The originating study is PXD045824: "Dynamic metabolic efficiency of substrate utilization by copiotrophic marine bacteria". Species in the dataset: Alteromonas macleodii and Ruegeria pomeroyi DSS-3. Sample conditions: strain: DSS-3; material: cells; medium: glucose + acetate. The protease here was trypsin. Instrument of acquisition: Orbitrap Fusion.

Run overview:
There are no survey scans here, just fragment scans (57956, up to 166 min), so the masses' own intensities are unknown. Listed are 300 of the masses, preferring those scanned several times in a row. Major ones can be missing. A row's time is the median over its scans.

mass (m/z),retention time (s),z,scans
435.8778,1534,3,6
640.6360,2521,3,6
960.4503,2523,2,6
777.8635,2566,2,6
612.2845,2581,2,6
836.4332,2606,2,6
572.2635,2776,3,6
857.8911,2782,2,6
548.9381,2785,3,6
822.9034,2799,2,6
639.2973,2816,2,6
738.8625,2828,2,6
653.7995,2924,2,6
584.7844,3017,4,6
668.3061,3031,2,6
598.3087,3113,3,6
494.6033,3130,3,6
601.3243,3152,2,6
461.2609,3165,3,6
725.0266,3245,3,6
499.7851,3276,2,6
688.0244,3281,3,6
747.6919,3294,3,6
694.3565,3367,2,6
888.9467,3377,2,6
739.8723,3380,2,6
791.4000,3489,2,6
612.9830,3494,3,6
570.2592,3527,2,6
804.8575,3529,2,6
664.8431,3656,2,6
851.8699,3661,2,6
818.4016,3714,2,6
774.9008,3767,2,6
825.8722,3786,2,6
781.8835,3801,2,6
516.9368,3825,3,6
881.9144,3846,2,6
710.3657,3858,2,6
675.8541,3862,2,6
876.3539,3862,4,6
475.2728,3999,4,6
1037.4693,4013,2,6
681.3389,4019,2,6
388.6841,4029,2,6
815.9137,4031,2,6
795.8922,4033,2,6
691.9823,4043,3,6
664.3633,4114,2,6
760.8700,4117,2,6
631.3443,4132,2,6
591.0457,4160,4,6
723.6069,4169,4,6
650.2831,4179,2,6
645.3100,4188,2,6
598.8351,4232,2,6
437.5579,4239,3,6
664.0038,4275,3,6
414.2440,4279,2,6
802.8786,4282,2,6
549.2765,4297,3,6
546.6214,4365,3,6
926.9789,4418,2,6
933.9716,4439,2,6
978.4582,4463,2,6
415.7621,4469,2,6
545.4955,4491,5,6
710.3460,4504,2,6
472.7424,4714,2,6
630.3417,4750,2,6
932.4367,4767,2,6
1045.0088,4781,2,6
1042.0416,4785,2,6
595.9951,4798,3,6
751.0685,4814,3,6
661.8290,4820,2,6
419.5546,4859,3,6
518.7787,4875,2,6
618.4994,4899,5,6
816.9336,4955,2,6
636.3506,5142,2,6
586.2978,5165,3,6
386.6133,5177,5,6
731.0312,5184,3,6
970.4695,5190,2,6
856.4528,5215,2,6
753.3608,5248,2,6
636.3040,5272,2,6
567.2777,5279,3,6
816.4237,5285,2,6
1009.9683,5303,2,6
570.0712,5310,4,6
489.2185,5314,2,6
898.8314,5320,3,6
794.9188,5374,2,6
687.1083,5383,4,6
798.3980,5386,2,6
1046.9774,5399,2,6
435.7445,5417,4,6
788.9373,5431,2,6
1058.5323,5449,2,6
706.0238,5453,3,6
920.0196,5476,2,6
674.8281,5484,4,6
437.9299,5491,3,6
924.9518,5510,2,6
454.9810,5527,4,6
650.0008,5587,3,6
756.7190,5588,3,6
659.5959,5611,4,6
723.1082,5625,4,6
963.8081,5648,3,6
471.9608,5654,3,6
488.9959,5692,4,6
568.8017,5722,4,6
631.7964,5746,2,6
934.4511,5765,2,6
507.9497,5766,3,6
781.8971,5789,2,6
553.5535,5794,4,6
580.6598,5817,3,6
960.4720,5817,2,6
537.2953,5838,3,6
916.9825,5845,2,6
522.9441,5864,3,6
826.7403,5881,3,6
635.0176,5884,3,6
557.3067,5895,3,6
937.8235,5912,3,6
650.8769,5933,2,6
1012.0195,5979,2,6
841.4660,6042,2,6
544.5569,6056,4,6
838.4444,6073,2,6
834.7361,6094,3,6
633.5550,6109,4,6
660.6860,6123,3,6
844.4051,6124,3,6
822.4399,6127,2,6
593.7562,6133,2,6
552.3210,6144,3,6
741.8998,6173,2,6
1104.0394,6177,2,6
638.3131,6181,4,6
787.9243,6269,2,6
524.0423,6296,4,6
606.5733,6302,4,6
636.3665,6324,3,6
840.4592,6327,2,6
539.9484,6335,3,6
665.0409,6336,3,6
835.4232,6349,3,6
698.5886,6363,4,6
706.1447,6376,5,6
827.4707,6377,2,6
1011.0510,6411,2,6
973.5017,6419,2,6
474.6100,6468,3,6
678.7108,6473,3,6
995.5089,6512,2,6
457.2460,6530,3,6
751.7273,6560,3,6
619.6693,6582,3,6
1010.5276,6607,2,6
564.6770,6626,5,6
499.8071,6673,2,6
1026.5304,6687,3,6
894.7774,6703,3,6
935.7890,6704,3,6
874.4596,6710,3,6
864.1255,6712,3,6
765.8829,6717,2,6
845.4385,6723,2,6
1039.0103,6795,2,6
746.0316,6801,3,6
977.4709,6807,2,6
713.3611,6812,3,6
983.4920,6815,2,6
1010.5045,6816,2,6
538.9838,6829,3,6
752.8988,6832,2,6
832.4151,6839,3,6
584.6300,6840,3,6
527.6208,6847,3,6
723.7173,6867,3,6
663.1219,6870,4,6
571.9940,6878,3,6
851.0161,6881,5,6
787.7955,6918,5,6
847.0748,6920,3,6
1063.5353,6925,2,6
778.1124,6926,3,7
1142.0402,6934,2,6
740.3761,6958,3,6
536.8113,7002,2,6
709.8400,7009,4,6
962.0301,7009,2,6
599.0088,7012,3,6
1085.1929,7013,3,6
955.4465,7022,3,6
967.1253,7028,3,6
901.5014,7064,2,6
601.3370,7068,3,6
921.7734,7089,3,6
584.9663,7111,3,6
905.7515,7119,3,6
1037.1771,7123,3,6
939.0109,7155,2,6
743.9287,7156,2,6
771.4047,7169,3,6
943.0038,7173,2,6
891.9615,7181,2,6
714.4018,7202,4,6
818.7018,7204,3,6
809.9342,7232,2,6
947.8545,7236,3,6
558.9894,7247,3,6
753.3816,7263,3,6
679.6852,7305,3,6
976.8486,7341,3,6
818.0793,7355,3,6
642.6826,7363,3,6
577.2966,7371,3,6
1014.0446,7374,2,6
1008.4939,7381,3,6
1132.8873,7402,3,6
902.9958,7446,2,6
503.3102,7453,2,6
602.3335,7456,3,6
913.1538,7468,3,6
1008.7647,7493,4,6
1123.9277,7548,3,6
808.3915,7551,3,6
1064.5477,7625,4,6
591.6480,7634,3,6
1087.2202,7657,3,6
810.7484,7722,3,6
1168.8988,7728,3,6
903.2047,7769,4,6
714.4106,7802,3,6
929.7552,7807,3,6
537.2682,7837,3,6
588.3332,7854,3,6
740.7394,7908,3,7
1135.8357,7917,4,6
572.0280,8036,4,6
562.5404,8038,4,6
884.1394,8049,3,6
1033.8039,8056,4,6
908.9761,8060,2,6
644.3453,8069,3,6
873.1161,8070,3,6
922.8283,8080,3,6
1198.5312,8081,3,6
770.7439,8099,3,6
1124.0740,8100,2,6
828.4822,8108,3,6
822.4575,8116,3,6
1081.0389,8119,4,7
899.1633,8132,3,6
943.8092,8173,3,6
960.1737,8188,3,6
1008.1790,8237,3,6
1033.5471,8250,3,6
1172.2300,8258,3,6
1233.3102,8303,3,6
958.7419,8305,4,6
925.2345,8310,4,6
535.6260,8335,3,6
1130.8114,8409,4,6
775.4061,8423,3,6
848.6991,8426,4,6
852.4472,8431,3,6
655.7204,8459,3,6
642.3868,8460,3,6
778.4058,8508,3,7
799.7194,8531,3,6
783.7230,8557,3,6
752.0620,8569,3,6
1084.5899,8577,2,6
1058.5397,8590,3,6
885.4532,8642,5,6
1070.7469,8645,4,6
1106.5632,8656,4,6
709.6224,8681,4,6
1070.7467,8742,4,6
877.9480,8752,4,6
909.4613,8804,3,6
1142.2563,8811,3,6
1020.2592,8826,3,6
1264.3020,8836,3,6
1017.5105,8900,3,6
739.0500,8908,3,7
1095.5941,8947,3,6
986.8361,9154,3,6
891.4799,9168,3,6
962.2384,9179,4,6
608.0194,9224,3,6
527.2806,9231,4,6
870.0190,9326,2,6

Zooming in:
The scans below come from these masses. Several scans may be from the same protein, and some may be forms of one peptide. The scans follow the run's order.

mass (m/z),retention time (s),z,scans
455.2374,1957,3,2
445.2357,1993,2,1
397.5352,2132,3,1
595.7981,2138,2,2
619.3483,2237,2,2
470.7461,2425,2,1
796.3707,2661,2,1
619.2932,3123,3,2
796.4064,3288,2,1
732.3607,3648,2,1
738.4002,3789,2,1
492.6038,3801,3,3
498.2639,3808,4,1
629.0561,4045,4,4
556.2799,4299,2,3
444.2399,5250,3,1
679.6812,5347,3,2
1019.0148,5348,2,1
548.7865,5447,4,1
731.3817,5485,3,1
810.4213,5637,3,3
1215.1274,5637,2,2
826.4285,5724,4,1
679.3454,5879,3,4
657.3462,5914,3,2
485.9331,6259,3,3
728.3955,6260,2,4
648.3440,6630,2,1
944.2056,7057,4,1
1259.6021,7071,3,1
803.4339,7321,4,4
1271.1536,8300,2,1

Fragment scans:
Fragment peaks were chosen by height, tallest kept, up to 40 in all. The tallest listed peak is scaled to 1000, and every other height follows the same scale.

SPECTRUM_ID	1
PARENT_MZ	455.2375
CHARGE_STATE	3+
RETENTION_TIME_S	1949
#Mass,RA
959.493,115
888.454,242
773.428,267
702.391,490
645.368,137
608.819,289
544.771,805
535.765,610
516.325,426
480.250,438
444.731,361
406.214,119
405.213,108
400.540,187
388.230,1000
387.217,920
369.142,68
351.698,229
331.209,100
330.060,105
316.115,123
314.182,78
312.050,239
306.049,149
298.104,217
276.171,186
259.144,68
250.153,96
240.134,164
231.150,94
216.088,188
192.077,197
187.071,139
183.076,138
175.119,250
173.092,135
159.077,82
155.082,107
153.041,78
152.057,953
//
Explained peaks: {"175.119": "y1", "331.209": "y3", "388.230": "y4", "516.325": "y5", "645.368": "y6", "702.391": "y7", "351.698": "y7++", "773.428": "y8", "387.217": "y8++", "888.454": "y9", "444.731": "y9++", "959.493": "y10", "480.250": "y10++", "544.771": "y11++", "608.819": "y12++", "406.214": "y12+++", "276.171": "b2", "405.213": "b3", "314.182": "y3-NH3", "250.153": "y5-NH3++", "535.765": "y11-H2O++", "259.144": "b2-NH3", "159.077": "int AD-CO", "187.071": "int AD", "298.104": "int EAD-H2O", "316.115": "int EAD"}
Top hit: FKEADAGEKGGVR
Posterior probability: 99%

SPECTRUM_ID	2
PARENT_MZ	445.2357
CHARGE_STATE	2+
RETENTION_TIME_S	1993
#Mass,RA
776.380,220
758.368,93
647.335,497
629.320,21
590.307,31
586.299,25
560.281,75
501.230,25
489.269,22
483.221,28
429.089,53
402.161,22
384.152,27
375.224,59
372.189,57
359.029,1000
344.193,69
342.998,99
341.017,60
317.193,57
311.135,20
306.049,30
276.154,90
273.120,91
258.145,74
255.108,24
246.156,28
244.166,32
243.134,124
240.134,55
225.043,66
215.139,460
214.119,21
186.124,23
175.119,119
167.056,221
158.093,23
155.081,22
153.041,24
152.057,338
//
Explained peaks: {"276.154": "y2", "375.224": "y3", "489.269": "y4", "590.307": "y5", "647.335": "y6", "776.380": "y7", "243.134": "b2", "258.145": "y2-H2O", "629.320": "y6-H2O", "758.368": "y7-H2O", "215.139": "a2", "255.108": "int GTN-H2O", "273.120": "int GTN", "372.189": "int GTNV", "402.161": "int EGTN"}
Top hit: LEGTNVEK
Posterior probability: 99%

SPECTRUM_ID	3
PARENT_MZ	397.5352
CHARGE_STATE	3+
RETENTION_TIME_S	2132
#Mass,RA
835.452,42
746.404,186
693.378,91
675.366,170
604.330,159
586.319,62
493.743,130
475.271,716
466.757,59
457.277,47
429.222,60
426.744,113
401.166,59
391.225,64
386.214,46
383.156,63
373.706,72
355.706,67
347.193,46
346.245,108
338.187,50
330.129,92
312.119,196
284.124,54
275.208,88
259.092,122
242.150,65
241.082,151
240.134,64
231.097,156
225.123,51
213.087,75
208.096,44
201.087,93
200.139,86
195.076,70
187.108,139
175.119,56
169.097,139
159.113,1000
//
Explained peaks: {"275.208": "y2", "346.245": "y3", "604.330": "y5", "675.366": "y6", "338.187": "y6++", "746.404": "y7", "373.706": "y7++", "187.108": "b2", "457.277": "y4-H2O", "586.319": "y5-H2O", "429.222": "y8-H2O++", "493.743": "y9-H2O++", "169.097": "b2-H2O", "159.113": "a2", "200.139": "int AK", "201.087": "int EA", "231.097": "int EE-CO", "241.082": "int EE-H2O", "259.092": "int EE", "312.119": "int EEA-H2O", "330.129": "int EEA", "401.166": "int EEAA"}
Top hit: SVEEAAEEAKK
Posterior probability: 99%

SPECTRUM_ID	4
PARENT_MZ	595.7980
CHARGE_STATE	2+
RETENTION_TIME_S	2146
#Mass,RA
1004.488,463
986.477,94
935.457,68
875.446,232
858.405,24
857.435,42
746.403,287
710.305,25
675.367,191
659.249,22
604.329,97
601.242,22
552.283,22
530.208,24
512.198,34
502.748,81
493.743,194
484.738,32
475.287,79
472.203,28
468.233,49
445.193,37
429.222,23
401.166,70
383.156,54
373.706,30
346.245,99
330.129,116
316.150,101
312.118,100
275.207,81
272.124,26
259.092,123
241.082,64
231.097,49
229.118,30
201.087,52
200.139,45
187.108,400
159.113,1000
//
Same neutral mass as scan 3, in a different charge state and at about the same time. Recurring here: scan 3's b2, y2, y3, y5, y6, y7 and y7++.
Explained peaks: {"275.207": "y2", "346.245": "y3", "475.287": "y4", "604.329": "y5", "675.367": "y6", "746.403": "y7", "373.706": "y7++", "875.446": "y8", "1004.488": "y9", "502.748": "y9++", "552.283": "y10++", "187.108": "b2", "316.150": "b3", "445.193": "b4", "857.435": "y8-H2O", "429.222": "y8-H2O++", "986.477": "y9-H2O", "493.743": "y9-H2O++", "159.113": "a2", "200.139": "int AK", "201.087": "int EA", "229.118": "int VE", "231.097": "int EE-CO", "241.082": "int EE-H2O", "259.092": "int EE", "272.124": "int EAA", "312.118": "int EEA-H2O", "330.129": "int EEA", "401.166": "int EEAA"}
Top hit: SVEEAAEEAKK
Posterior probability: 99%

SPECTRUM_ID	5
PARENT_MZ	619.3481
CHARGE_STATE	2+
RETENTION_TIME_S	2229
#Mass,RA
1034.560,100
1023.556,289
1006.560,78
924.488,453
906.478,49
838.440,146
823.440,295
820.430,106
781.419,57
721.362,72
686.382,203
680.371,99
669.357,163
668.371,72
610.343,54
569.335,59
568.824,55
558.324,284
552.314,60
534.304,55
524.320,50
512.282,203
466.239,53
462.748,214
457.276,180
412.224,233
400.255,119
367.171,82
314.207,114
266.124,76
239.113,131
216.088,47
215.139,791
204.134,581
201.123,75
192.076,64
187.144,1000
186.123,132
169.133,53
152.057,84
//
Explained peaks: {"204.134": "y2", "400.255": "y4", "457.276": "y5", "558.324": "y6", "686.382": "y7", "823.440": "y8", "412.224": "y8++", "924.488": "y9", "462.748": "y9++", "1023.556": "y10", "512.282": "y10++", "568.824": "y11++", "215.139": "b2", "314.207": "b3", "552.314": "b5", "680.371": "b6", "781.419": "b7", "838.440": "b8", "1034.560": "b10", "186.123": "y2-H2O", "668.371": "y7-H2O", "669.357": "y7-NH3", "906.478": "y9-H2O", "534.304": "b5-H2O", "820.430": "b8-H2O", "187.144": "a2", "524.320": "a5", "1006.560": "a10", "610.343": "precursor-H2O++", "201.123": "int VT", "239.113": "int TH", "266.124": "int HQ", "367.171": "int THQ", "466.239": "int VTHQ"}
Top hit: TLVTHQTGPVGK
Posterior probability: 99%

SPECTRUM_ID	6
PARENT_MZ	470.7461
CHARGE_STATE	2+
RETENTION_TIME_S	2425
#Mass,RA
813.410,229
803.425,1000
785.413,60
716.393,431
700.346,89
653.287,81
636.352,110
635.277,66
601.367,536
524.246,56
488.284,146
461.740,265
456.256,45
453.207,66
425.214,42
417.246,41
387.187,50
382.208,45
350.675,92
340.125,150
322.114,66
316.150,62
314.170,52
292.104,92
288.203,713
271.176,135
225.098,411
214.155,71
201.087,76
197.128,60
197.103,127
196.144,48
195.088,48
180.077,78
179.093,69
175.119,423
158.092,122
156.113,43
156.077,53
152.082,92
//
Explained peaks: {"175.119": "y1", "288.203": "y2", "417.246": "y3", "488.284": "y4", "601.367": "y5", "716.393": "y6", "803.425": "y7", "225.098": "b2", "340.125": "b3", "453.207": "b4", "524.246": "b5", "653.287": "b6", "158.092": "y1-NH3", "271.176": "y2-NH3", "785.413": "y7-H2O", "322.114": "b3-H2O", "635.277": "b6-H2O", "197.103": "a2", "425.214": "a4", "461.740": "precursor-H2O++", "201.087": "int AE", "314.170": "int IAE", "316.150": "int SDI", "387.187": "int SDIA"}
Top hit: HSDIAELR
Posterior probability: 99%

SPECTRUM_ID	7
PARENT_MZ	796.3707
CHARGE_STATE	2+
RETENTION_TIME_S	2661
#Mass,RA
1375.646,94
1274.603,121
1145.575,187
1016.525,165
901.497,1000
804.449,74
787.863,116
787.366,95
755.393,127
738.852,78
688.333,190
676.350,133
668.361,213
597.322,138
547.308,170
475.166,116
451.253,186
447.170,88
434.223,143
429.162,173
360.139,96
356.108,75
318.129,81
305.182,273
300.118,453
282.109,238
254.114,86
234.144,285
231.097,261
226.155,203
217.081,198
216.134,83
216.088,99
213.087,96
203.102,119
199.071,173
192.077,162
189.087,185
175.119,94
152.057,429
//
Explained peaks: {"234.144": "y2", "305.182": "y3", "434.223": "y4", "547.308": "y5", "676.350": "y6", "804.449": "y7", "901.497": "y8", "451.253": "y8++", "1016.525": "y9", "1145.575": "y10", "1274.603": "y11", "1375.646": "y12", "688.333": "y12++", "738.852": "y13++", "217.081": "b2", "318.129": "b3", "447.170": "b4", "216.134": "y2-H2O", "199.071": "b2-H2O", "300.118": "b3-H2O", "429.162": "b4-H2O", "189.087": "a2", "787.366": "precursor-H2O++", "787.863": "precursor-NH3++", "203.102": "int TT", "213.087": "int DP", "226.155": "int PK", "231.097": "int TE", "360.139": "int TEE", "475.166": "int TEED", "597.322": "int PKELE", "668.361": "int PKELEA"}
Top hit: DTTEEDPKELEASK
Posterior probability: 99%

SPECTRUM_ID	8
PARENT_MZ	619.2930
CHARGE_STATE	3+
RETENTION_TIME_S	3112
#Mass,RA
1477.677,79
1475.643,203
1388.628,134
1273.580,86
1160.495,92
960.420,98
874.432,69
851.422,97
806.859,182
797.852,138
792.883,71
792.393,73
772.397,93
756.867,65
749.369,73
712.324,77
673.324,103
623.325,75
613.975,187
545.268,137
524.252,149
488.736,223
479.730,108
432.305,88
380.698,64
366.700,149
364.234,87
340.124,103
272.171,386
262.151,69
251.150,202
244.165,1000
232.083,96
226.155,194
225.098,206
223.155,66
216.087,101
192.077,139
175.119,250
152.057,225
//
Against scan 6, this peptide measures about 915.38 Da heavier. The peaks in common include that scan's b2, b3 and b5.
Explained peaks: {"244.165": "y2", "225.098": "b2", "340.124": "b3", "524.252": "b5", "806.859": "b14++", "226.155": "y2-H2O", "797.852": "b14-H2O++"}
Top hit: HSDIAELRDTTEEDPK
Posterior probability: 90%

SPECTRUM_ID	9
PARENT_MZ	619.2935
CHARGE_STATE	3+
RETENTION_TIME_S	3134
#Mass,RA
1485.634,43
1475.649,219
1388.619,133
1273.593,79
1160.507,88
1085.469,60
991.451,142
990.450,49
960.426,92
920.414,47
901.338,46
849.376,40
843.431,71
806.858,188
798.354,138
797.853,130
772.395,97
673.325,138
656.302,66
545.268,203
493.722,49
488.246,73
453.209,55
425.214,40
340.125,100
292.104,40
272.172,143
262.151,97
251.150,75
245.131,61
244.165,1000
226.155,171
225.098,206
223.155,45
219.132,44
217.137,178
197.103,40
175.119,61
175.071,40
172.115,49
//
The same precursor as scan 8 and at about the same time. The peaks in common include scan 8's b2, b3, b14++ and y2.
Explained peaks: {"244.165": "y2", "225.098": "b2", "340.125": "b3", "453.209": "b4", "806.858": "b14++", "226.155": "y2-H2O", "797.853": "b14-H2O++", "197.103": "a2", "425.214": "a4", "798.354": "b14-H2O++ isotope"}
Top hit: HSDIAELRDTTEEDPK
Posterior probability: 90%
Probable co-eluting peptide: SSTDMQHNIAVQGPESR/3 at m/z 619.62, with b2 175.071, y1 175.119, y2 262.151, y4 488.246, y5 545.268, y6 673.325, y7 772.395, y8 843.431, b10 1085.469

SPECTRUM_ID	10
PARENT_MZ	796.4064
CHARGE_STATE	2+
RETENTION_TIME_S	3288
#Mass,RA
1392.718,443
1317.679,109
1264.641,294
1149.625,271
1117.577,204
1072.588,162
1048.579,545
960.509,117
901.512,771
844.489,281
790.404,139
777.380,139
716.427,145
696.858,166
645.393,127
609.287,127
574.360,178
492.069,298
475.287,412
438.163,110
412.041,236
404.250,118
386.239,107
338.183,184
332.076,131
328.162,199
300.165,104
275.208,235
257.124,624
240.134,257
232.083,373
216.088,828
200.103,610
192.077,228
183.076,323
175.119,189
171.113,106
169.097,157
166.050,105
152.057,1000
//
Explained peaks: {"275.208": "y2", "404.250": "y3", "475.287": "y4", "574.360": "y5", "645.393": "y6", "716.427": "y7", "844.489": "y9", "901.512": "y10", "1048.579": "y11", "1149.625": "y12", "1264.641": "y13", "1392.718": "y15", "696.858": "y15++", "200.103": "b2", "257.124": "b3", "328.162": "b4", "386.239": "y3-H2O", "1317.679": "y14-H2O", "183.076": "b2-NH3", "300.165": "a4", "171.113": "int AV"}
Top hit: AQGADTFGGAAAVAEKK
Posterior probability: 99%

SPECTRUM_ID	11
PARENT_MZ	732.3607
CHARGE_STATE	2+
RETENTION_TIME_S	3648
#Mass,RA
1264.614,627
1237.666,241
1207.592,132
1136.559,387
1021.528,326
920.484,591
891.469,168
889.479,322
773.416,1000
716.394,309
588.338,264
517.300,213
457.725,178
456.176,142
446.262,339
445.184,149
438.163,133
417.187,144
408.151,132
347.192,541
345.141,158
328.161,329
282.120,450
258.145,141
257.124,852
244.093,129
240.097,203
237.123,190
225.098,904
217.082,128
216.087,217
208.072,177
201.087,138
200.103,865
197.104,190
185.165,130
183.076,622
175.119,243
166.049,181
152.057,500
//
Relative to scan 10, this peptide measures about 128.09 Da lighter. Shared peaks include that scan's b2, b3 and b4. Shifted by that mass: scan 10's y4 to 347.192 (y3 here), y5 to 446.262 (y4 here), y6 to 517.300 (y5 here), y7 to 588.338 (y6 here), y9 to 716.394 (y8 here).
Explained peaks: {"347.192": "y3", "446.262": "y4", "517.300": "y5", "588.338": "y6", "716.394": "y8", "773.416": "y9", "920.484": "y10", "1021.528": "y11", "1136.559": "y12", "1207.592": "y13", "1264.614": "y14", "200.103": "b2", "257.124": "b3", "328.161": "b4", "258.145": "y2-H2O", "183.076": "b2-NH3", "240.097": "b3-NH3", "201.087": "int AE", "217.082": "int DT", "244.093": "int GAD", "345.141": "int GADT"}
Top hit: AQGADTFGGAAAVAEK
Posterior probability: 99%

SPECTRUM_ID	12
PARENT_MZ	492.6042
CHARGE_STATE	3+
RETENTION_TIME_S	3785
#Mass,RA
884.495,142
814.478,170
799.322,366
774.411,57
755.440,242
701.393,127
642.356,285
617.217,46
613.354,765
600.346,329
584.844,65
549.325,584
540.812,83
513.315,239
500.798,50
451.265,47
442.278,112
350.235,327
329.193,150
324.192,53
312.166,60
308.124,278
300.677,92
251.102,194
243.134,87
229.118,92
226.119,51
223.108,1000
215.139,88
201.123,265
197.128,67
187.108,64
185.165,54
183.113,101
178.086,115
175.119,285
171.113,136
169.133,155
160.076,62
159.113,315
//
Explained peaks: {"175.119": "y1", "350.235": "y6++", "451.265": "y8++", "500.798": "y9++", "549.325": "y10++", "584.844": "y11++", "613.354": "y12++", "251.102": "b2", "308.124": "b3", "884.495": "y8-NH3", "540.812": "y10-NH3++", "223.108": "a2", "159.113": "int VS-CO", "169.133": "int PV-CO", "187.108": "int VS", "197.128": "int PV", "226.119": "int GAP"}
Top hit: SYGAPVSDGRVVLR
Posterior probability: 99%

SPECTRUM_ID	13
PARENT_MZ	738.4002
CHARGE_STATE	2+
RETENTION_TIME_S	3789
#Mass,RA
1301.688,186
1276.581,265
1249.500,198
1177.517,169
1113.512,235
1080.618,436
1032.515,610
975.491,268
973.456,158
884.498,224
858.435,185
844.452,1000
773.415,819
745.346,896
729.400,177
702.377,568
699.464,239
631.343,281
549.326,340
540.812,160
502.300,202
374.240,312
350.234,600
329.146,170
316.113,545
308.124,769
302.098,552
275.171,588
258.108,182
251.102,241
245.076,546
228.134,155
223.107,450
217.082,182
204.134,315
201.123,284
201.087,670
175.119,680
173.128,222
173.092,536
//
Same neutral mass as scan 12, in a different charge state and at about the same time. The peaks in common include scan 12's b2, b3, y1 and y10++.
Explained peaks: {"175.119": "y1", "699.464": "y6", "549.326": "y10++", "251.102": "b2", "308.124": "b3", "1301.688": "b13", "884.498": "y8-NH3", "1080.618": "y10-NH3", "540.812": "y10-NH3++", "223.107": "a2", "729.400": "precursor-H2O++"}
Top hit: SYGAPVSDGRVVLR
Posterior probability: 90%
Probable co-eluting peptide: AEDEGMAAAEQVAGK/2 at m/z 738.83, with b2 201.087, y2 204.134, y3 275.171, b3 316.113, y4 374.240, y5 502.300, y6 631.343, y7 702.377, y8 773.415, y9 844.452, y10 975.491, y11 1032.515, y13 1276.581

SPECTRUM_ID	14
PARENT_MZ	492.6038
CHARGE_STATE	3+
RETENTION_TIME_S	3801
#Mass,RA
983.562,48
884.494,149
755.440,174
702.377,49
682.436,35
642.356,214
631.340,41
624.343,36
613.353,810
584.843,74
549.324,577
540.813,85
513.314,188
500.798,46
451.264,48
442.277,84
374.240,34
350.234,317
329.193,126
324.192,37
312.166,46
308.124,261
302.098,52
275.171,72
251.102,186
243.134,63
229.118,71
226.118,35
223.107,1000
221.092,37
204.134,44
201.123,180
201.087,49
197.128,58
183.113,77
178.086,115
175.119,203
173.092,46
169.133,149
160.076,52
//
Same precursor as scan 12 and at about the same time. The peaks in common include that scan's b3, y1, y6++, y8++, y9++, y10++, y11++ and y12++.
Explained peaks: {"175.119": "y1", "350.234": "y6++", "451.264": "y8++", "500.798": "y9++", "549.324": "y10++", "584.843": "y11++", "613.353": "y12++", "251.102": "b2", "308.124": "b3", "682.436": "y6-NH3", "884.494": "y8-NH3", "983.562": "y9-NH3", "540.813": "y10-NH3++", "223.107": "a2", "169.133": "int PV-CO", "197.128": "int PV", "221.092": "int YG", "226.118": "int GAP"}
Top hit: SYGAPVSDGRVVLR
Posterior probability: 99%
Probable co-eluting peptide: AEDEGMAAAEQVAGK/3 at m/z 492.89, with b2 201.087, y2 204.134, y3 275.171, y4 374.240, y6 631.340, y7 702.377

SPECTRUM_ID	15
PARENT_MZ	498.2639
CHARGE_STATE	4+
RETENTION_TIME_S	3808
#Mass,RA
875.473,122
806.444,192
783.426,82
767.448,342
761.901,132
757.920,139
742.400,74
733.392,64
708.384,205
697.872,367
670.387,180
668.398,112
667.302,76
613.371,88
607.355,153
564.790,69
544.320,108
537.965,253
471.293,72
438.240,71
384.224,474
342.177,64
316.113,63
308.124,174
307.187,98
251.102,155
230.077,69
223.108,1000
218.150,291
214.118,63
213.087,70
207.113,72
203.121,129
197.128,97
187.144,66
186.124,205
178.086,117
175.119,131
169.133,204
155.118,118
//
Relative to scan 12, the neutral mass is about 514.24 Da heavier. Shared peaks include that scan's b2 and b3. Moved by the same mass, divided by the ion's charge: that scan's y6++ to 607.355 (y11++ here), y8++ to 708.384 (y13++ here), y9++ to 757.920 (y14++ here), y10++ to 806.444 (y15++ here).
Explained peaks: {"218.150": "y2", "607.355": "y11++", "708.384": "y13++", "757.920": "y14++", "806.444": "y15++", "537.965": "y15+++", "251.102": "b2", "308.124": "b3", "223.108": "a2", "316.113": "int AED"}
Top hit: SYGAPVSDGRVVLRAEDAK
Posterior probability: 90%

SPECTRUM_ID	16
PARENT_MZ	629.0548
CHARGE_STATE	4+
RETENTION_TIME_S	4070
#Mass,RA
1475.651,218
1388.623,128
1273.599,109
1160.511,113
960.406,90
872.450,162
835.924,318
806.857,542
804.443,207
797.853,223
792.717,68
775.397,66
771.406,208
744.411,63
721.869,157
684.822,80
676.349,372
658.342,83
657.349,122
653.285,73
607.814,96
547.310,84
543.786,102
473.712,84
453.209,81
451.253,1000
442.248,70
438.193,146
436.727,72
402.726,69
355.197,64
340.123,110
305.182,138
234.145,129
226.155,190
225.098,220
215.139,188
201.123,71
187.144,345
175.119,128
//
Compared with scan 9, the neutral mass is about 657.33 Da heavier. Shared peaks include that scan's b2, b3, b4 and b14++.
Explained peaks: {"234.145": "y2", "305.182": "y3", "547.310": "y5", "676.349": "y6", "804.443": "y7", "402.726": "y7++", "451.253": "y8++", "792.717": "y21+++", "225.098": "b2", "340.123": "b3", "453.209": "b4", "653.285": "b6", "684.822": "b12++", "806.857": "b14++", "658.342": "y6-H2O", "442.248": "y8-H2O++", "797.853": "b14-H2O++", "226.155": "int PK", "355.197": "int PKE"}
Top hit: HSDIAELRDTTEEDPKELEASK
Posterior probability: 99%

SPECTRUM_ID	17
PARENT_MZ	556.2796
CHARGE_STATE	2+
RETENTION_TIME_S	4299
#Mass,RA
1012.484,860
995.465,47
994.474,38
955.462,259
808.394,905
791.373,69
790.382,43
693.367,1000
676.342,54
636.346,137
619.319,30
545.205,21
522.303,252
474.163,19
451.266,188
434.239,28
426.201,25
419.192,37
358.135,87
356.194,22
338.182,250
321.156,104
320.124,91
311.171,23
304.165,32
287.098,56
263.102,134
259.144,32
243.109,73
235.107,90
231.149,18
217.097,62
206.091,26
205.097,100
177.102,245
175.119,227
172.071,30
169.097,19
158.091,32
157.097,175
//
Explained peaks: {"175.119": "y1", "338.182": "y2", "451.266": "y3", "522.303": "y4", "636.346": "y5", "693.367": "y6", "808.394": "y7", "955.462": "y8", "1012.484": "y9", "157.097": "b2", "304.165": "b3", "419.192": "b4", "158.091": "y1-NH3", "321.156": "y2-NH3", "434.239": "y3-NH3", "619.319": "y5-NH3", "676.342": "y6-NH3", "790.382": "y7-H2O", "791.373": "y7-NH3", "994.474": "y9-H2O", "995.465": "y9-NH3", "172.071": "int GN", "177.102": "int GF-CO", "205.097": "int GF", "235.107": "int FD-CO", "243.109": "int GNA", "263.102": "int FD", "287.098": "int DGN", "320.124": "int GFD", "356.194": "int GNAI", "358.135": "int DGNA"}
Top hit: VGFDGNAIYR
Posterior probability: 99%

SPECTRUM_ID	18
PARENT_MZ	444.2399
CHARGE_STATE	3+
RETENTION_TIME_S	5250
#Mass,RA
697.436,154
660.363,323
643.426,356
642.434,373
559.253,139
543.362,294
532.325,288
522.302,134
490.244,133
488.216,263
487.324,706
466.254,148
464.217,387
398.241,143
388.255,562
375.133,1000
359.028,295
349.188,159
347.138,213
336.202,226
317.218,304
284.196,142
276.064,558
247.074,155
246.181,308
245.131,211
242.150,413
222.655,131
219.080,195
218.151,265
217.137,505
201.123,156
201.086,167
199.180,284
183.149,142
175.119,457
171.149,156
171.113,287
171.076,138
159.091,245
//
Explained peaks: {"246.181": "y2", "317.218": "y3", "388.255": "y4", "487.324": "y5", "276.064": "b2", "375.133": "b3", "488.216": "b4", "559.253": "b5", "347.138": "a3", "242.150": "int VAA", "284.196": "int VIA"}
Top hit: C[+57.0215]DVIAEGVVAAVK
Posterior probability: 99%

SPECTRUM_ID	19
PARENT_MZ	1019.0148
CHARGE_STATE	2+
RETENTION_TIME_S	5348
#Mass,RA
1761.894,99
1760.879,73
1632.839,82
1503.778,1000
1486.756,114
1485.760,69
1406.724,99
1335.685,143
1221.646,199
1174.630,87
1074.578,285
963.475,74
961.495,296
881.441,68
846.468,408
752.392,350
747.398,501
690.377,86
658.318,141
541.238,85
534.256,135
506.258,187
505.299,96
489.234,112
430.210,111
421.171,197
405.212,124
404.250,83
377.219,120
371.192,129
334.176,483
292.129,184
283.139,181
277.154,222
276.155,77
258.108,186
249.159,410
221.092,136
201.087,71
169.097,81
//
Explained peaks: {"276.155": "y2", "404.250": "y3", "505.299": "y4", "690.377": "y7", "747.398": "y8", "846.468": "y9", "961.495": "y10", "1074.578": "y11", "1221.646": "y12", "1335.685": "y13", "1406.724": "y14", "1503.778": "y15", "752.392": "y15++", "1760.879": "y18", "277.154": "b2", "334.176": "b3", "405.212": "b4", "534.256": "b5", "1761.894": "b18", "881.441": "b18++", "1485.760": "y15-H2O", "1486.756": "y15-NH3", "249.159": "a2", "377.219": "a4", "506.258": "a5", "169.097": "int PA", "201.087": "int AE", "221.092": "int YG", "258.108": "int GAE", "283.139": "int PAN", "292.129": "int YGA", "421.171": "int YGAE", "430.210": "int PANF", "658.318": "int PANFLD"}
Top hit: LYGAEPANFLDVGGGATKEK
Posterior probability: 99%

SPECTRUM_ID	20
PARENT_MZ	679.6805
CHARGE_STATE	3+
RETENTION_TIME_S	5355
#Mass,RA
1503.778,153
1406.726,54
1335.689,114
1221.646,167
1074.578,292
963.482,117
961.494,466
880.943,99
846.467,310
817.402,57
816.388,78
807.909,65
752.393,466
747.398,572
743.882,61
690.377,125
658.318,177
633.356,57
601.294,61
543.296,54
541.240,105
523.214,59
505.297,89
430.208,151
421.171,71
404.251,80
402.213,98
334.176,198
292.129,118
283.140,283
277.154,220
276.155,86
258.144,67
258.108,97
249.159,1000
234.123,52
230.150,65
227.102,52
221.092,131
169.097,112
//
Same neutral mass as scan 19, at another charge and at about the same time. Recurring here: that scan's y9, y10, y11, y12, y13, y14, y15 and y15++.
Explained peaks: {"276.155": "y2", "404.251": "y3", "505.297": "y4", "633.356": "y6", "690.377": "y7", "747.398": "y8", "846.467": "y9", "961.494": "y10", "1074.578": "y11", "1221.646": "y12", "1335.689": "y13", "1406.726": "y14", "1503.778": "y15", "752.393": "y15++", "880.943": "y18++", "277.154": "b2", "334.176": "b3", "816.388": "b8", "258.144": "y2-H2O", "743.882": "y15-NH3++", "807.909": "y16-H2O++", "249.159": "a2", "169.097": "int PA", "221.092": "int YG", "227.102": "int EP", "230.150": "int TK", "258.108": "int GAE", "283.140": "int PAN", "292.129": "int YGA", "421.171": "int YGAE", "430.208": "int PANF", "543.296": "int PANFL", "658.318": "int PANFLD"}
Top hit: LYGAEPANFLDVGGGATKEK
Posterior probability: 99%

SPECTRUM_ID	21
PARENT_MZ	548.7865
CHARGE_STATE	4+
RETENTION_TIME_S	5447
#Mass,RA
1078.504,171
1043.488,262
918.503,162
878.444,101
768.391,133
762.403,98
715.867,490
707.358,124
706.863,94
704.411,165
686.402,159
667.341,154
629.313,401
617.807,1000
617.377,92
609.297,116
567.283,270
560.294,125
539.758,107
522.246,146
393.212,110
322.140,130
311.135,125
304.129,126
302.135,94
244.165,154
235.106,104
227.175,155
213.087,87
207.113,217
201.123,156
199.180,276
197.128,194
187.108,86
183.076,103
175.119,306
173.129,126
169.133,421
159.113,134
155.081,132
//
Explained peaks: {"175.119": "y1", "393.212": "y6++", "567.283": "y9++", "617.807": "y10++", "667.341": "y11++", "715.867": "y12++", "227.175": "b2", "762.403": "b7", "768.391": "y6-NH3", "609.297": "y10-NH3++", "706.863": "y12-H2O++", "707.358": "y12-NH3++", "199.180": "a2", "159.113": "int SV-CO", "169.133": "int PV-CO", "173.129": "int LS-CO", "187.108": "int SV", "197.128": "int PV", "201.123": "int LS", "207.113": "int SF-CO", "213.087": "int DP", "235.106": "int SF", "302.135": "int SVD", "304.129": "int SFS-H2O", "322.140": "int SFS"}
Top hit: ILSFSVDPVTGYQPYHGRR
Posterior probability: 90%

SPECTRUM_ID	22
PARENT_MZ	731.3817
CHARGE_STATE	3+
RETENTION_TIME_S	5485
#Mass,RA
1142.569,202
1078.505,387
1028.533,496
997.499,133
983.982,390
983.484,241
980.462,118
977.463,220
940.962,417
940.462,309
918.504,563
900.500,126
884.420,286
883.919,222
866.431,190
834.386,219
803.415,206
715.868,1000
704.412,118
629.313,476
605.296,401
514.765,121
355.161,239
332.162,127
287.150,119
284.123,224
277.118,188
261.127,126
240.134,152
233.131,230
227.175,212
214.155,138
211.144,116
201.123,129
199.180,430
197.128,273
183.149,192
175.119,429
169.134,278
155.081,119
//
The same neutral mass as scan 21, at another charge. Shared peaks include that scan's b2, y1 and y12++.
Explained peaks: {"175.119": "y1", "715.868": "y12++", "866.431": "y15++", "983.484": "y17++", "227.175": "b2", "199.180": "a2", "983.982": "y17++ isotope"}
Top hit: ILSFSVDPVTGYQPYHGRR
Posterior probability: 60%

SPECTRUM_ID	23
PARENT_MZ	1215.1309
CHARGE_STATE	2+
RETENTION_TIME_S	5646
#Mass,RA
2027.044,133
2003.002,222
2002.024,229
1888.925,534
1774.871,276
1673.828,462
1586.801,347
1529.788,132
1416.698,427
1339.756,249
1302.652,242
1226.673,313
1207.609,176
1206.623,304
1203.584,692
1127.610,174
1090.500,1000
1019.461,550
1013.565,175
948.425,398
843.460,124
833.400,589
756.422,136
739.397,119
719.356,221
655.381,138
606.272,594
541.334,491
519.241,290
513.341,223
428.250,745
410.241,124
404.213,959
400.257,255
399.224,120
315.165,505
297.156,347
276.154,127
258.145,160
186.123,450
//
Explained peaks: {"276.154": "y2", "404.213": "y4", "519.241": "y5", "606.272": "y6", "719.356": "y7", "833.400": "y8", "948.425": "y9", "1019.461": "y10", "1090.500": "y11", "1203.584": "y12", "1302.652": "y13", "1416.698": "y14", "1529.788": "y15", "1586.801": "y16", "1673.828": "y17", "1774.871": "y18", "1888.925": "y19", "2002.024": "y20", "186.123": "b2", "315.165": "b3", "428.250": "b4", "541.334": "b5", "655.381": "b6", "756.422": "b7", "843.460": "b8", "1013.565": "b10", "1127.610": "b11", "1226.673": "b12", "1339.756": "b13", "258.145": "y2-H2O", "297.156": "b3-H2O", "410.241": "b4-H2O", "739.397": "b7-NH3", "400.257": "a4", "513.341": "a5", "1206.623": "precursor-NH3++"}
Top hit: GKEIINTSGLNVIAADNLSDGAEK
Posterior probability: 99%

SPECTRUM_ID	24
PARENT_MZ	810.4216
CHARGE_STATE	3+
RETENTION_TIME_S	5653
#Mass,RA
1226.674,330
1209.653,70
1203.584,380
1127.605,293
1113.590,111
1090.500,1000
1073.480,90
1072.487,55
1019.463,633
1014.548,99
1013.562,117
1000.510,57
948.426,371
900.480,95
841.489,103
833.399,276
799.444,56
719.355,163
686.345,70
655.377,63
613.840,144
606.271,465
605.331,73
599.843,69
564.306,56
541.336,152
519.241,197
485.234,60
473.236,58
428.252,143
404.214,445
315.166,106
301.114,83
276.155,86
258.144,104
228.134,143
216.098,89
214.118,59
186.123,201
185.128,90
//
Same neutral mass as scan 23, in a different charge state and at about the same time. Shared peaks include scan 23's y5, y6, y7, y8, y9, y10, y11 and y12.
Explained peaks: {"276.155": "y2", "404.214": "y4", "519.241": "y5", "606.271": "y6", "719.355": "y7", "833.399": "y8", "948.426": "y9", "1019.463": "y10", "1090.500": "y11", "1203.584": "y12", "186.123": "b2", "315.166": "b3", "428.252": "b4", "541.336": "b5", "655.377": "b6", "900.480": "b9", "1013.562": "b10", "1127.605": "b11", "564.306": "b11++", "1226.674": "b12", "613.840": "b12++", "258.144": "y2-H2O", "1072.487": "y11-H2O", "1073.480": "y11-NH3", "1209.653": "b12-NH3", "605.331": "b12-NH3++", "185.128": "int IA", "214.118": "int NV", "216.098": "int NT", "228.134": "int IN", "301.114": "int ADN"}
Top hit: GKEIINTSGLNVIAADNLSDGAEK
Posterior probability: 99%

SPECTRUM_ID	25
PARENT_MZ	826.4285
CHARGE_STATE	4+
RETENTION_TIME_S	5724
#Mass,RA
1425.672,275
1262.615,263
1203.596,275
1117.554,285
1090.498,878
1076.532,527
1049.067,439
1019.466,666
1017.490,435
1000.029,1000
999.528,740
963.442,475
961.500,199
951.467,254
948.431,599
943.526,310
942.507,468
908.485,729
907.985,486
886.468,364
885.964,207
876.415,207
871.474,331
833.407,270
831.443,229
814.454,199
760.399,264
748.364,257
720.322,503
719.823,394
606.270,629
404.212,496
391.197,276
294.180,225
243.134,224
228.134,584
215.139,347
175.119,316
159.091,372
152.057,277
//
Explained peaks: {"404.212": "y4", "606.270": "y6", "833.407": "y8", "948.431": "y9", "1019.466": "y10", "1090.498": "y11", "1203.596": "y12", "243.134": "b2", "885.964": "b17++", "942.507": "b18++", "999.528": "b19++", "1049.067": "b20++", "215.139": "a2", "886.468": "b17++ isotope", "1000.029": "b19++ isotope"}
Top hit: LEGTNVEKGKEIINTSGLNVIAADNLSDGAEK at M+3
Posterior probability: 90%

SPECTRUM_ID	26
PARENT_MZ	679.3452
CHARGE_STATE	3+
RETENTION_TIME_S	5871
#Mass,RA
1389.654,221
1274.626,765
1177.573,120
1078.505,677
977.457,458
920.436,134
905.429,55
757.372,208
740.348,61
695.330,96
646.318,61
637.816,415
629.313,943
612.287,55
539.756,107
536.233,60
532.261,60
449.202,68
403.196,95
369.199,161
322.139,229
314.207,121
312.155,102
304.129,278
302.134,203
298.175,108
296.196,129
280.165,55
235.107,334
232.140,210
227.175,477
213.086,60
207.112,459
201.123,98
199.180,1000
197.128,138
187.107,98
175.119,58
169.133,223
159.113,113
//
Against scan 21, this peptide measures about 156.10 Da lighter. Shared peaks include that scan's b2 and y1. Moved by the same mass, divided by the ion's charge: that scan's y10++ to 539.756 (y9++ here), y12++ to 637.816 (y11++ here).
Explained peaks: {"175.119": "y1", "232.140": "y2", "369.199": "y3", "532.261": "y4", "629.313": "y5", "757.372": "y6", "920.436": "y7", "977.457": "y8", "1078.505": "y9", "539.756": "y9++", "1177.573": "y10", "1274.626": "y11", "637.816": "y11++", "1389.654": "y12", "695.330": "y12++", "905.429": "y16++", "227.175": "b2", "314.207": "b3", "612.287": "y5-NH3", "740.348": "y6-NH3", "296.196": "b3-H2O", "199.180": "a2", "159.113": "int SV-CO", "169.133": "int PV-CO", "187.107": "int SV", "197.128": "int PV", "201.123": "int LS", "207.112": "int SF-CO", "213.086": "int DP", "235.107": "int SF", "280.165": "int PVT-H2O", "298.175": "int PVT", "302.134": "int SVD", "304.129": "int SFS-H2O", "312.155": "int VDP", "322.139": "int SFS", "449.202": "int FSVD", "646.318": "int PVTGYQ"}
Top hit: ILSFSVDPVTGYQPYHGR
Posterior probability: 99%

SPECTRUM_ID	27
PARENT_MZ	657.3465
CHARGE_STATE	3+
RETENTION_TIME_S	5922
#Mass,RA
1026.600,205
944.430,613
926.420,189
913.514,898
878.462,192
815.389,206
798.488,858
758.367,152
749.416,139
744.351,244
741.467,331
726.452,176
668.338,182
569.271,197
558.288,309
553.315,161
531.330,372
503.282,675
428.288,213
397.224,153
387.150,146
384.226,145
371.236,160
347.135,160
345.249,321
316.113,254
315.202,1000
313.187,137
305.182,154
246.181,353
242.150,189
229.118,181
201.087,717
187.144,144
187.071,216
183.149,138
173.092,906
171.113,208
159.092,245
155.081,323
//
Explained peaks: {"246.181": "y2", "345.249": "y3", "531.330": "y4", "741.467": "y6", "371.236": "y6++", "798.488": "y7", "913.514": "y8", "1026.600": "y9", "201.087": "b2", "316.113": "b3", "387.150": "b4", "758.367": "b8", "815.389": "b9", "944.430": "b10", "926.420": "b10-H2O", "173.092": "a2", "155.081": "int GP", "187.071": "int DA", "229.118": "int LD", "397.224": "int PLW", "159.092": "immonium W"}
Top hit: AEDAKTAAGELDGPLWVVK
Posterior probability: 99%

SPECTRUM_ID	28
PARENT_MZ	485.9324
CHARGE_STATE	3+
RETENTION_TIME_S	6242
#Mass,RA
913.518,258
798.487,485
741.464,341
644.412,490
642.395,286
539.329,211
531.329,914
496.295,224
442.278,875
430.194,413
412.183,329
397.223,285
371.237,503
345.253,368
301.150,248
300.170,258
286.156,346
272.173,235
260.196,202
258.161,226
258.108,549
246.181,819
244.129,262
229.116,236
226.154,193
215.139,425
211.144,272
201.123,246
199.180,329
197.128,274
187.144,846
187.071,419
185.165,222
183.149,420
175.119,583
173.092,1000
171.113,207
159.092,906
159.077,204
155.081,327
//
Relative to scan 27, the neutral mass is about 514.24 Da lighter. The peaks in common include that scan's y2, y3, y4, y6, y6++, y7 and y8. Moved by the same mass: that scan's b8 to 244.129 (b3 here), b9 to 301.150 (b4 here), b10 to 430.194 (b5 here).
Explained peaks: {"246.181": "y2", "345.253": "y3", "531.329": "y4", "644.412": "y5", "741.464": "y6", "371.237": "y6++", "798.487": "y7", "913.518": "y8", "173.092": "b2", "244.129": "b3", "301.150": "b4", "430.194": "b5", "155.081": "b2-H2O", "412.183": "b5-H2O", "159.077": "int GE-CO", "183.149": "int PL-CO", "187.071": "int GE", "201.123": "int LD-CO", "211.144": "int PL", "229.116": "int LD", "258.108": "int AGE", "258.161": "int WV-CO", "272.173": "int LW-CO", "286.156": "int WV", "300.170": "int LW", "397.223": "int PLW", "496.295": "int PLWV", "159.092": "immonium W"}
Top hit: TAAGELDGPLWVVK
Posterior probability: 99%

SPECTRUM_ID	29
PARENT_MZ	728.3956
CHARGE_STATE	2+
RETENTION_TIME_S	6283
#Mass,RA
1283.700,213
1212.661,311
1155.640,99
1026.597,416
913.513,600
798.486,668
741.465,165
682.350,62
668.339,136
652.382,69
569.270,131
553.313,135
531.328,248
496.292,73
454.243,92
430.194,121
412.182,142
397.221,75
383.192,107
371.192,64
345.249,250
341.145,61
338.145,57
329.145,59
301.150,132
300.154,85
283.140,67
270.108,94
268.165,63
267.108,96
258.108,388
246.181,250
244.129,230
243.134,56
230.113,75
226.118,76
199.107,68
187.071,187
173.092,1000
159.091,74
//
The same neutral mass as scan 28, in a different charge state. The peaks in common include scan 28's b4, b5, y2, y3, y4, y6, y7 and y8.
Explained peaks: {"246.181": "y2", "345.249": "y3", "531.328": "y4", "741.465": "y6", "798.486": "y7", "913.513": "y8", "1026.597": "y9", "1155.640": "y10", "1212.661": "y11", "1283.700": "y12", "173.092": "b2", "244.129": "b3", "301.150": "b4", "430.194": "b5", "226.118": "b3-H2O", "283.140": "b4-H2O", "412.182": "b5-H2O", "187.071": "int GE", "243.134": "int EL", "258.108": "int AGE", "268.165": "int GPL", "270.108": "int DGP", "300.154": "int GEL", "329.145": "int AAGE", "371.192": "int AGEL", "383.192": "int LDGP", "397.221": "int PLW", "454.243": "int GPLW", "496.292": "int PLWV", "159.091": "immonium W"}
Top hit: TAAGELDGPLWVVK
Posterior probability: 99%

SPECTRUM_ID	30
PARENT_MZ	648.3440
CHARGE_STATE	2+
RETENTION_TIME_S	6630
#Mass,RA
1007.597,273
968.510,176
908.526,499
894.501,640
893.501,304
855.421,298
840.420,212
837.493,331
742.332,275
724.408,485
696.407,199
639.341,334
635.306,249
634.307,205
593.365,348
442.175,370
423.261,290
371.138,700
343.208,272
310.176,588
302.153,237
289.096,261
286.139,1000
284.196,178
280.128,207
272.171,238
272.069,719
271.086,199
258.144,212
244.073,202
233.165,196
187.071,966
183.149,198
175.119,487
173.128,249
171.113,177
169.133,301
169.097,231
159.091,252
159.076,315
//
Explained peaks: {"310.176": "y2", "423.261": "y3", "593.365": "y5", "724.408": "y6", "837.493": "y7", "908.526": "y8", "1007.597": "y9", "289.096": "b2", "271.086": "b2-H2O", "272.069": "b2-NH3", "371.138": "b3-NH3", "442.175": "b4-NH3", "742.332": "b7-H2O", "855.421": "b8-H2O", "968.510": "b9-H2O", "639.341": "precursor-H2O++", "171.113": "int VA", "284.196": "int VAL", "302.153": "int LMG"}
Top hit: QC[+57.0215]VALMGLLYK
Posterior probability: 99%

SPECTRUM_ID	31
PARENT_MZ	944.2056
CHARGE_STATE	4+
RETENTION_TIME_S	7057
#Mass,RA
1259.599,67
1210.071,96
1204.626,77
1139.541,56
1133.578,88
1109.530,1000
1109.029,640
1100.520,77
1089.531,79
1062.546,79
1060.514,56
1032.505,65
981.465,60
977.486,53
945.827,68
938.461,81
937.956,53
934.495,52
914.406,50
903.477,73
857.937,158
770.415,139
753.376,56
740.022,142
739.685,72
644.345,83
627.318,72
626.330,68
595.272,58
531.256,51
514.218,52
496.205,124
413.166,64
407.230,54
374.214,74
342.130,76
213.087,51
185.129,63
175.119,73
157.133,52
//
Explained peaks: {"175.119": "y1", "857.937": "y14++", "937.956": "y15++", "981.465": "y16++", "1060.514": "y18++", "1109.029": "y19++", "739.685": "y19+++", "1210.071": "y21++", "1259.599": "y22++", "185.129": "b2", "531.256": "b5", "644.345": "b6", "1100.520": "y19-NH3++", "626.330": "b6-H2O", "627.318": "b6-NH3", "1139.541": "b11-H2O", "157.133": "a2", "213.087": "int DP", "342.130": "int PED", "413.166": "int PEDA", "514.218": "int PEDAT", "740.022": "y19+++ isotope", "938.461": "y15++ isotope", "1109.530": "y19++ isotope"}
Top hit: ALMNTLPEDATVVSDPGTSC[+57.0215]PYFSAYYQLPRPGR
Posterior probability: 90%

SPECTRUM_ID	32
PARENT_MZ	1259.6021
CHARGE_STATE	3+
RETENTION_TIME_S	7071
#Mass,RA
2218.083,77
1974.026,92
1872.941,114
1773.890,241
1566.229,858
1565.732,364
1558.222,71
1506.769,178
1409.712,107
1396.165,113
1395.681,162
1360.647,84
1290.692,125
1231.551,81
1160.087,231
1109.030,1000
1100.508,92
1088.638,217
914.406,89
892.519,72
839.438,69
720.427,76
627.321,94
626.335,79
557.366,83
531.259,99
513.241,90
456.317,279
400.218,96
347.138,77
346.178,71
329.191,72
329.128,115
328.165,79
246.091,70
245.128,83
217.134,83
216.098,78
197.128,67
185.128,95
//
Explained peaks: {"329.191": "y3", "1109.030": "y19++", "1565.732": "y28++", "185.128": "b2", "531.259": "b5", "1100.508": "y19-NH3++", "626.335": "b6-H2O", "627.321": "b6-NH3", "329.128": "int MNT-H2O", "347.138": "int MNT", "1566.229": "y28++ isotope"}
Top hit: ALMNTLPEDATVVSDPGTSC[+57.0215]PYFSAYYQLPRPGR at M+3
Posterior probability: 60%

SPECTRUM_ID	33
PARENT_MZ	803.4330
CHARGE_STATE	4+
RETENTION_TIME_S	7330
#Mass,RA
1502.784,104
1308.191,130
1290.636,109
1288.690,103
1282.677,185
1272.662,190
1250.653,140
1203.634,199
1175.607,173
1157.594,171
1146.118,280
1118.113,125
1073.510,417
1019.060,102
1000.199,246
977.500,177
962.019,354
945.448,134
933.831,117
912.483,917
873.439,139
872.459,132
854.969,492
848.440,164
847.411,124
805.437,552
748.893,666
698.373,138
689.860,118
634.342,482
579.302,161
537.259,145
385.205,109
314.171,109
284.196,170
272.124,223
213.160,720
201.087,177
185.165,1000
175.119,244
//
Explained peaks: {"175.119": "y1", "634.342": "y11++", "698.373": "y12++", "748.893": "y13++", "805.437": "y14++", "854.969": "y15++", "912.483": "y16++", "962.019": "y17++", "1146.118": "y21++", "1203.634": "y22++", "848.440": "y23+++", "1000.199": "y28+++", "213.160": "b2", "284.196": "b3", "977.500": "b10", "1175.607": "b12", "1288.690": "b13", "1502.784": "b15", "1250.653": "y11-NH3", "689.860": "y12-NH3++", "1157.594": "b12-H2O", "579.302": "b12-H2O++", "185.165": "a2", "201.087": "int AE", "272.124": "int AEA", "314.171": "int LAE", "385.205": "int LAEA"}
Top hit: VLAEAIAHDGPTLVDVITQPLEESNAPVRR
Posterior probability: 99%

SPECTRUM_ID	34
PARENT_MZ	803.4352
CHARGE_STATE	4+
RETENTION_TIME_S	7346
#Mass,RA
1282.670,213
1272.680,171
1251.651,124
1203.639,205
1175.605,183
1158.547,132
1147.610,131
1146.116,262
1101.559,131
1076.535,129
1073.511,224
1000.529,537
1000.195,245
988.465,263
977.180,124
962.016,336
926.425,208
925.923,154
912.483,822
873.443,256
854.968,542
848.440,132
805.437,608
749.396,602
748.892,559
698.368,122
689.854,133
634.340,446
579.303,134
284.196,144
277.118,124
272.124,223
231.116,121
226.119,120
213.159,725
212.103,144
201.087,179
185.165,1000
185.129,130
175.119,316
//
The same precursor as scan 33 and at about the same time. The peaks in common include that scan's y14++, y15++, y16++, y17++, y21++, y22++, y23+++ and y28+++.
Explained peaks: {"175.119": "y1", "634.340": "y11++", "698.368": "y12++", "748.892": "y13++", "805.437": "y14++", "854.968": "y15++", "912.483": "y16++", "962.016": "y17++", "1146.116": "y21++", "1203.639": "y22++", "848.440": "y23+++", "1000.195": "y28+++", "213.159": "b2", "284.196": "b3", "1175.605": "b12", "689.854": "y12-NH3++", "579.303": "b12-H2O++", "185.165": "a2", "1147.610": "a12", "185.129": "int LA", "201.087": "int AE", "226.119": "int QP", "272.124": "int AEA", "749.396": "y13++ isotope", "1000.529": "y28+++ isotope"}
Top hit: VLAEAIAHDGPTLVDVITQPLEESNAPVRR
Posterior probability: 90%

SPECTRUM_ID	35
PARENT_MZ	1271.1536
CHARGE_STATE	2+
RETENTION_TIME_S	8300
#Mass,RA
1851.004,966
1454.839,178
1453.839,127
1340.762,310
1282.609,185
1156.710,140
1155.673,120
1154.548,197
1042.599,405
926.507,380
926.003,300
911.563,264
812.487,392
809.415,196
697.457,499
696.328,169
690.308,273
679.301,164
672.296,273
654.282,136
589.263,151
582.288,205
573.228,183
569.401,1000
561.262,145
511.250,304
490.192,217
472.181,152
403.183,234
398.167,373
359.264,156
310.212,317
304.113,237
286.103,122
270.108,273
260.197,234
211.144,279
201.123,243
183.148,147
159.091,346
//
Explained peaks: no ion series assigned
Top hit: no confident match
Some peaks fit a peptide that may have been co-isolated: VTSDWTPGDQLANLMVDGAPLVLK/2 at m/z 1270.66, with b2 201.123, y2 260.197, y3 359.264, b4 403.183, y5 569.401, b5 589.263, b6 690.308, y7 697.457, y8 812.487, y10 1042.599, y11 1155.673, y13 1340.762, y14 1453.839, y18 1851.004

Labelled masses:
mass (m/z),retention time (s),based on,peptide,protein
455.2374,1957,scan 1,FKEADAGEKGGVR,sucC
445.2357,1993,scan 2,LEGTNVEK,sucC
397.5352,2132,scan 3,SVEEAAEEAKK,sucC
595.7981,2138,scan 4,SVEEAAEEAKK,sucC
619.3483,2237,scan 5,TLVTHQTGPVGK,sucC
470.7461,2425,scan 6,HSDIAELR,sucC
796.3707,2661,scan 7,DTTEEDPKELEASK,sucC
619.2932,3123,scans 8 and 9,HSDIAELRDTTEEDPK,sucC
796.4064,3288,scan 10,AQGADTFGGAAAVAEKK,"Acetolactate synthase, large subunit, putative (Q5LKG3)"
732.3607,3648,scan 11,AQGADTFGGAAAVAEK,"Acetolactate synthase, large subunit, putative (Q5LKG3)"
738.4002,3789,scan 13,SYGAPVSDGRVVLR,sucC
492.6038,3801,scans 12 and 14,SYGAPVSDGRVVLR,sucC
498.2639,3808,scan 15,SYGAPVSDGRVVLRAEDAK,sucC
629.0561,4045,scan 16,HSDIAELRDTTEEDPKELEASK,sucC
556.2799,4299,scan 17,VGFDGNAIYR,sucC
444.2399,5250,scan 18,C[+57.0215]DVIAEGVVAAVK,sucC
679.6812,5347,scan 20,LYGAEPANFLDVGGGATKEK,sucC
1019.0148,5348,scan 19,LYGAEPANFLDVGGGATKEK,sucC
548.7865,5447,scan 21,ILSFSVDPVTGYQPYHGRR,sucC
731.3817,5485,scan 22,ILSFSVDPVTGYQPYHGRR (uncertain),"sucC, if the peptide is right"
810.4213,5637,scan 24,GKEIINTSGLNVIAADNLSDGAEK,sucC
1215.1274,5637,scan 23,GKEIINTSGLNVIAADNLSDGAEK,sucC
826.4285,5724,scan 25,LEGTNVEKGKEIINTSGLNVIAADNLSDGAEK at M+3,sucC
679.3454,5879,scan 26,ILSFSVDPVTGYQPYHGR,sucC
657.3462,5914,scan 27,AEDAKTAAGELDGPLWVVK,sucC
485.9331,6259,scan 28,TAAGELDGPLWVVK,sucC
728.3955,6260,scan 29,TAAGELDGPLWVVK,sucC
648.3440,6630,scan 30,QC[+57.0215]VALMGLLYK,sucC
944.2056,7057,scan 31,ALMNTLPEDATVVSDPGTSC[+57.0215]PYFSAYYQLPRPGR,"Acetolactate synthase, large subunit, putative (Q5LKG3)"
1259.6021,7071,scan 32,ALMNTLPEDATVVSDPGTSC[+57.0215]PYFSAYYQLPRPGR at M+3 (uncertain),"Acetolactate synthase, large subunit, putative (Q5LKG3), if the peptide is right"
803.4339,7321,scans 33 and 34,VLAEAIAHDGPTLVDVITQPLEESNAPVRR,"Acetolactate synthase, large subunit, putative (Q5LKG3)"
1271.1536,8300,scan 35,not assigned,-

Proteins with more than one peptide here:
- Scans 1, 2, 3, 4, 5, 6, 7, 8, 9, 12, 13, 14, 15, 16, 17, 18, 19, 20, 21, 23, 24, 25, 26, 27, 28, 29 and 30: 20 peptides of Succinate--CoA ligase [ADP-forming] subunit beta (sucC, Q5LXC4). These scans cover residues 14-46, 59-71, 75-85, 90-101, 154-172, 186-196, 226-257, 288-307, 335-347 and 359-390 of its 397 residues. Scan 22 may belong here too.
- Scans 10, 11, 31, 33 and 34: 4 peptides of Acetolactate synthase, large subunit, putative (SPOA0418, Q5LKG3). These scans cover residues 342-358, 384-417 and 531-560 of its 563 residues. Scan 32 may belong here too.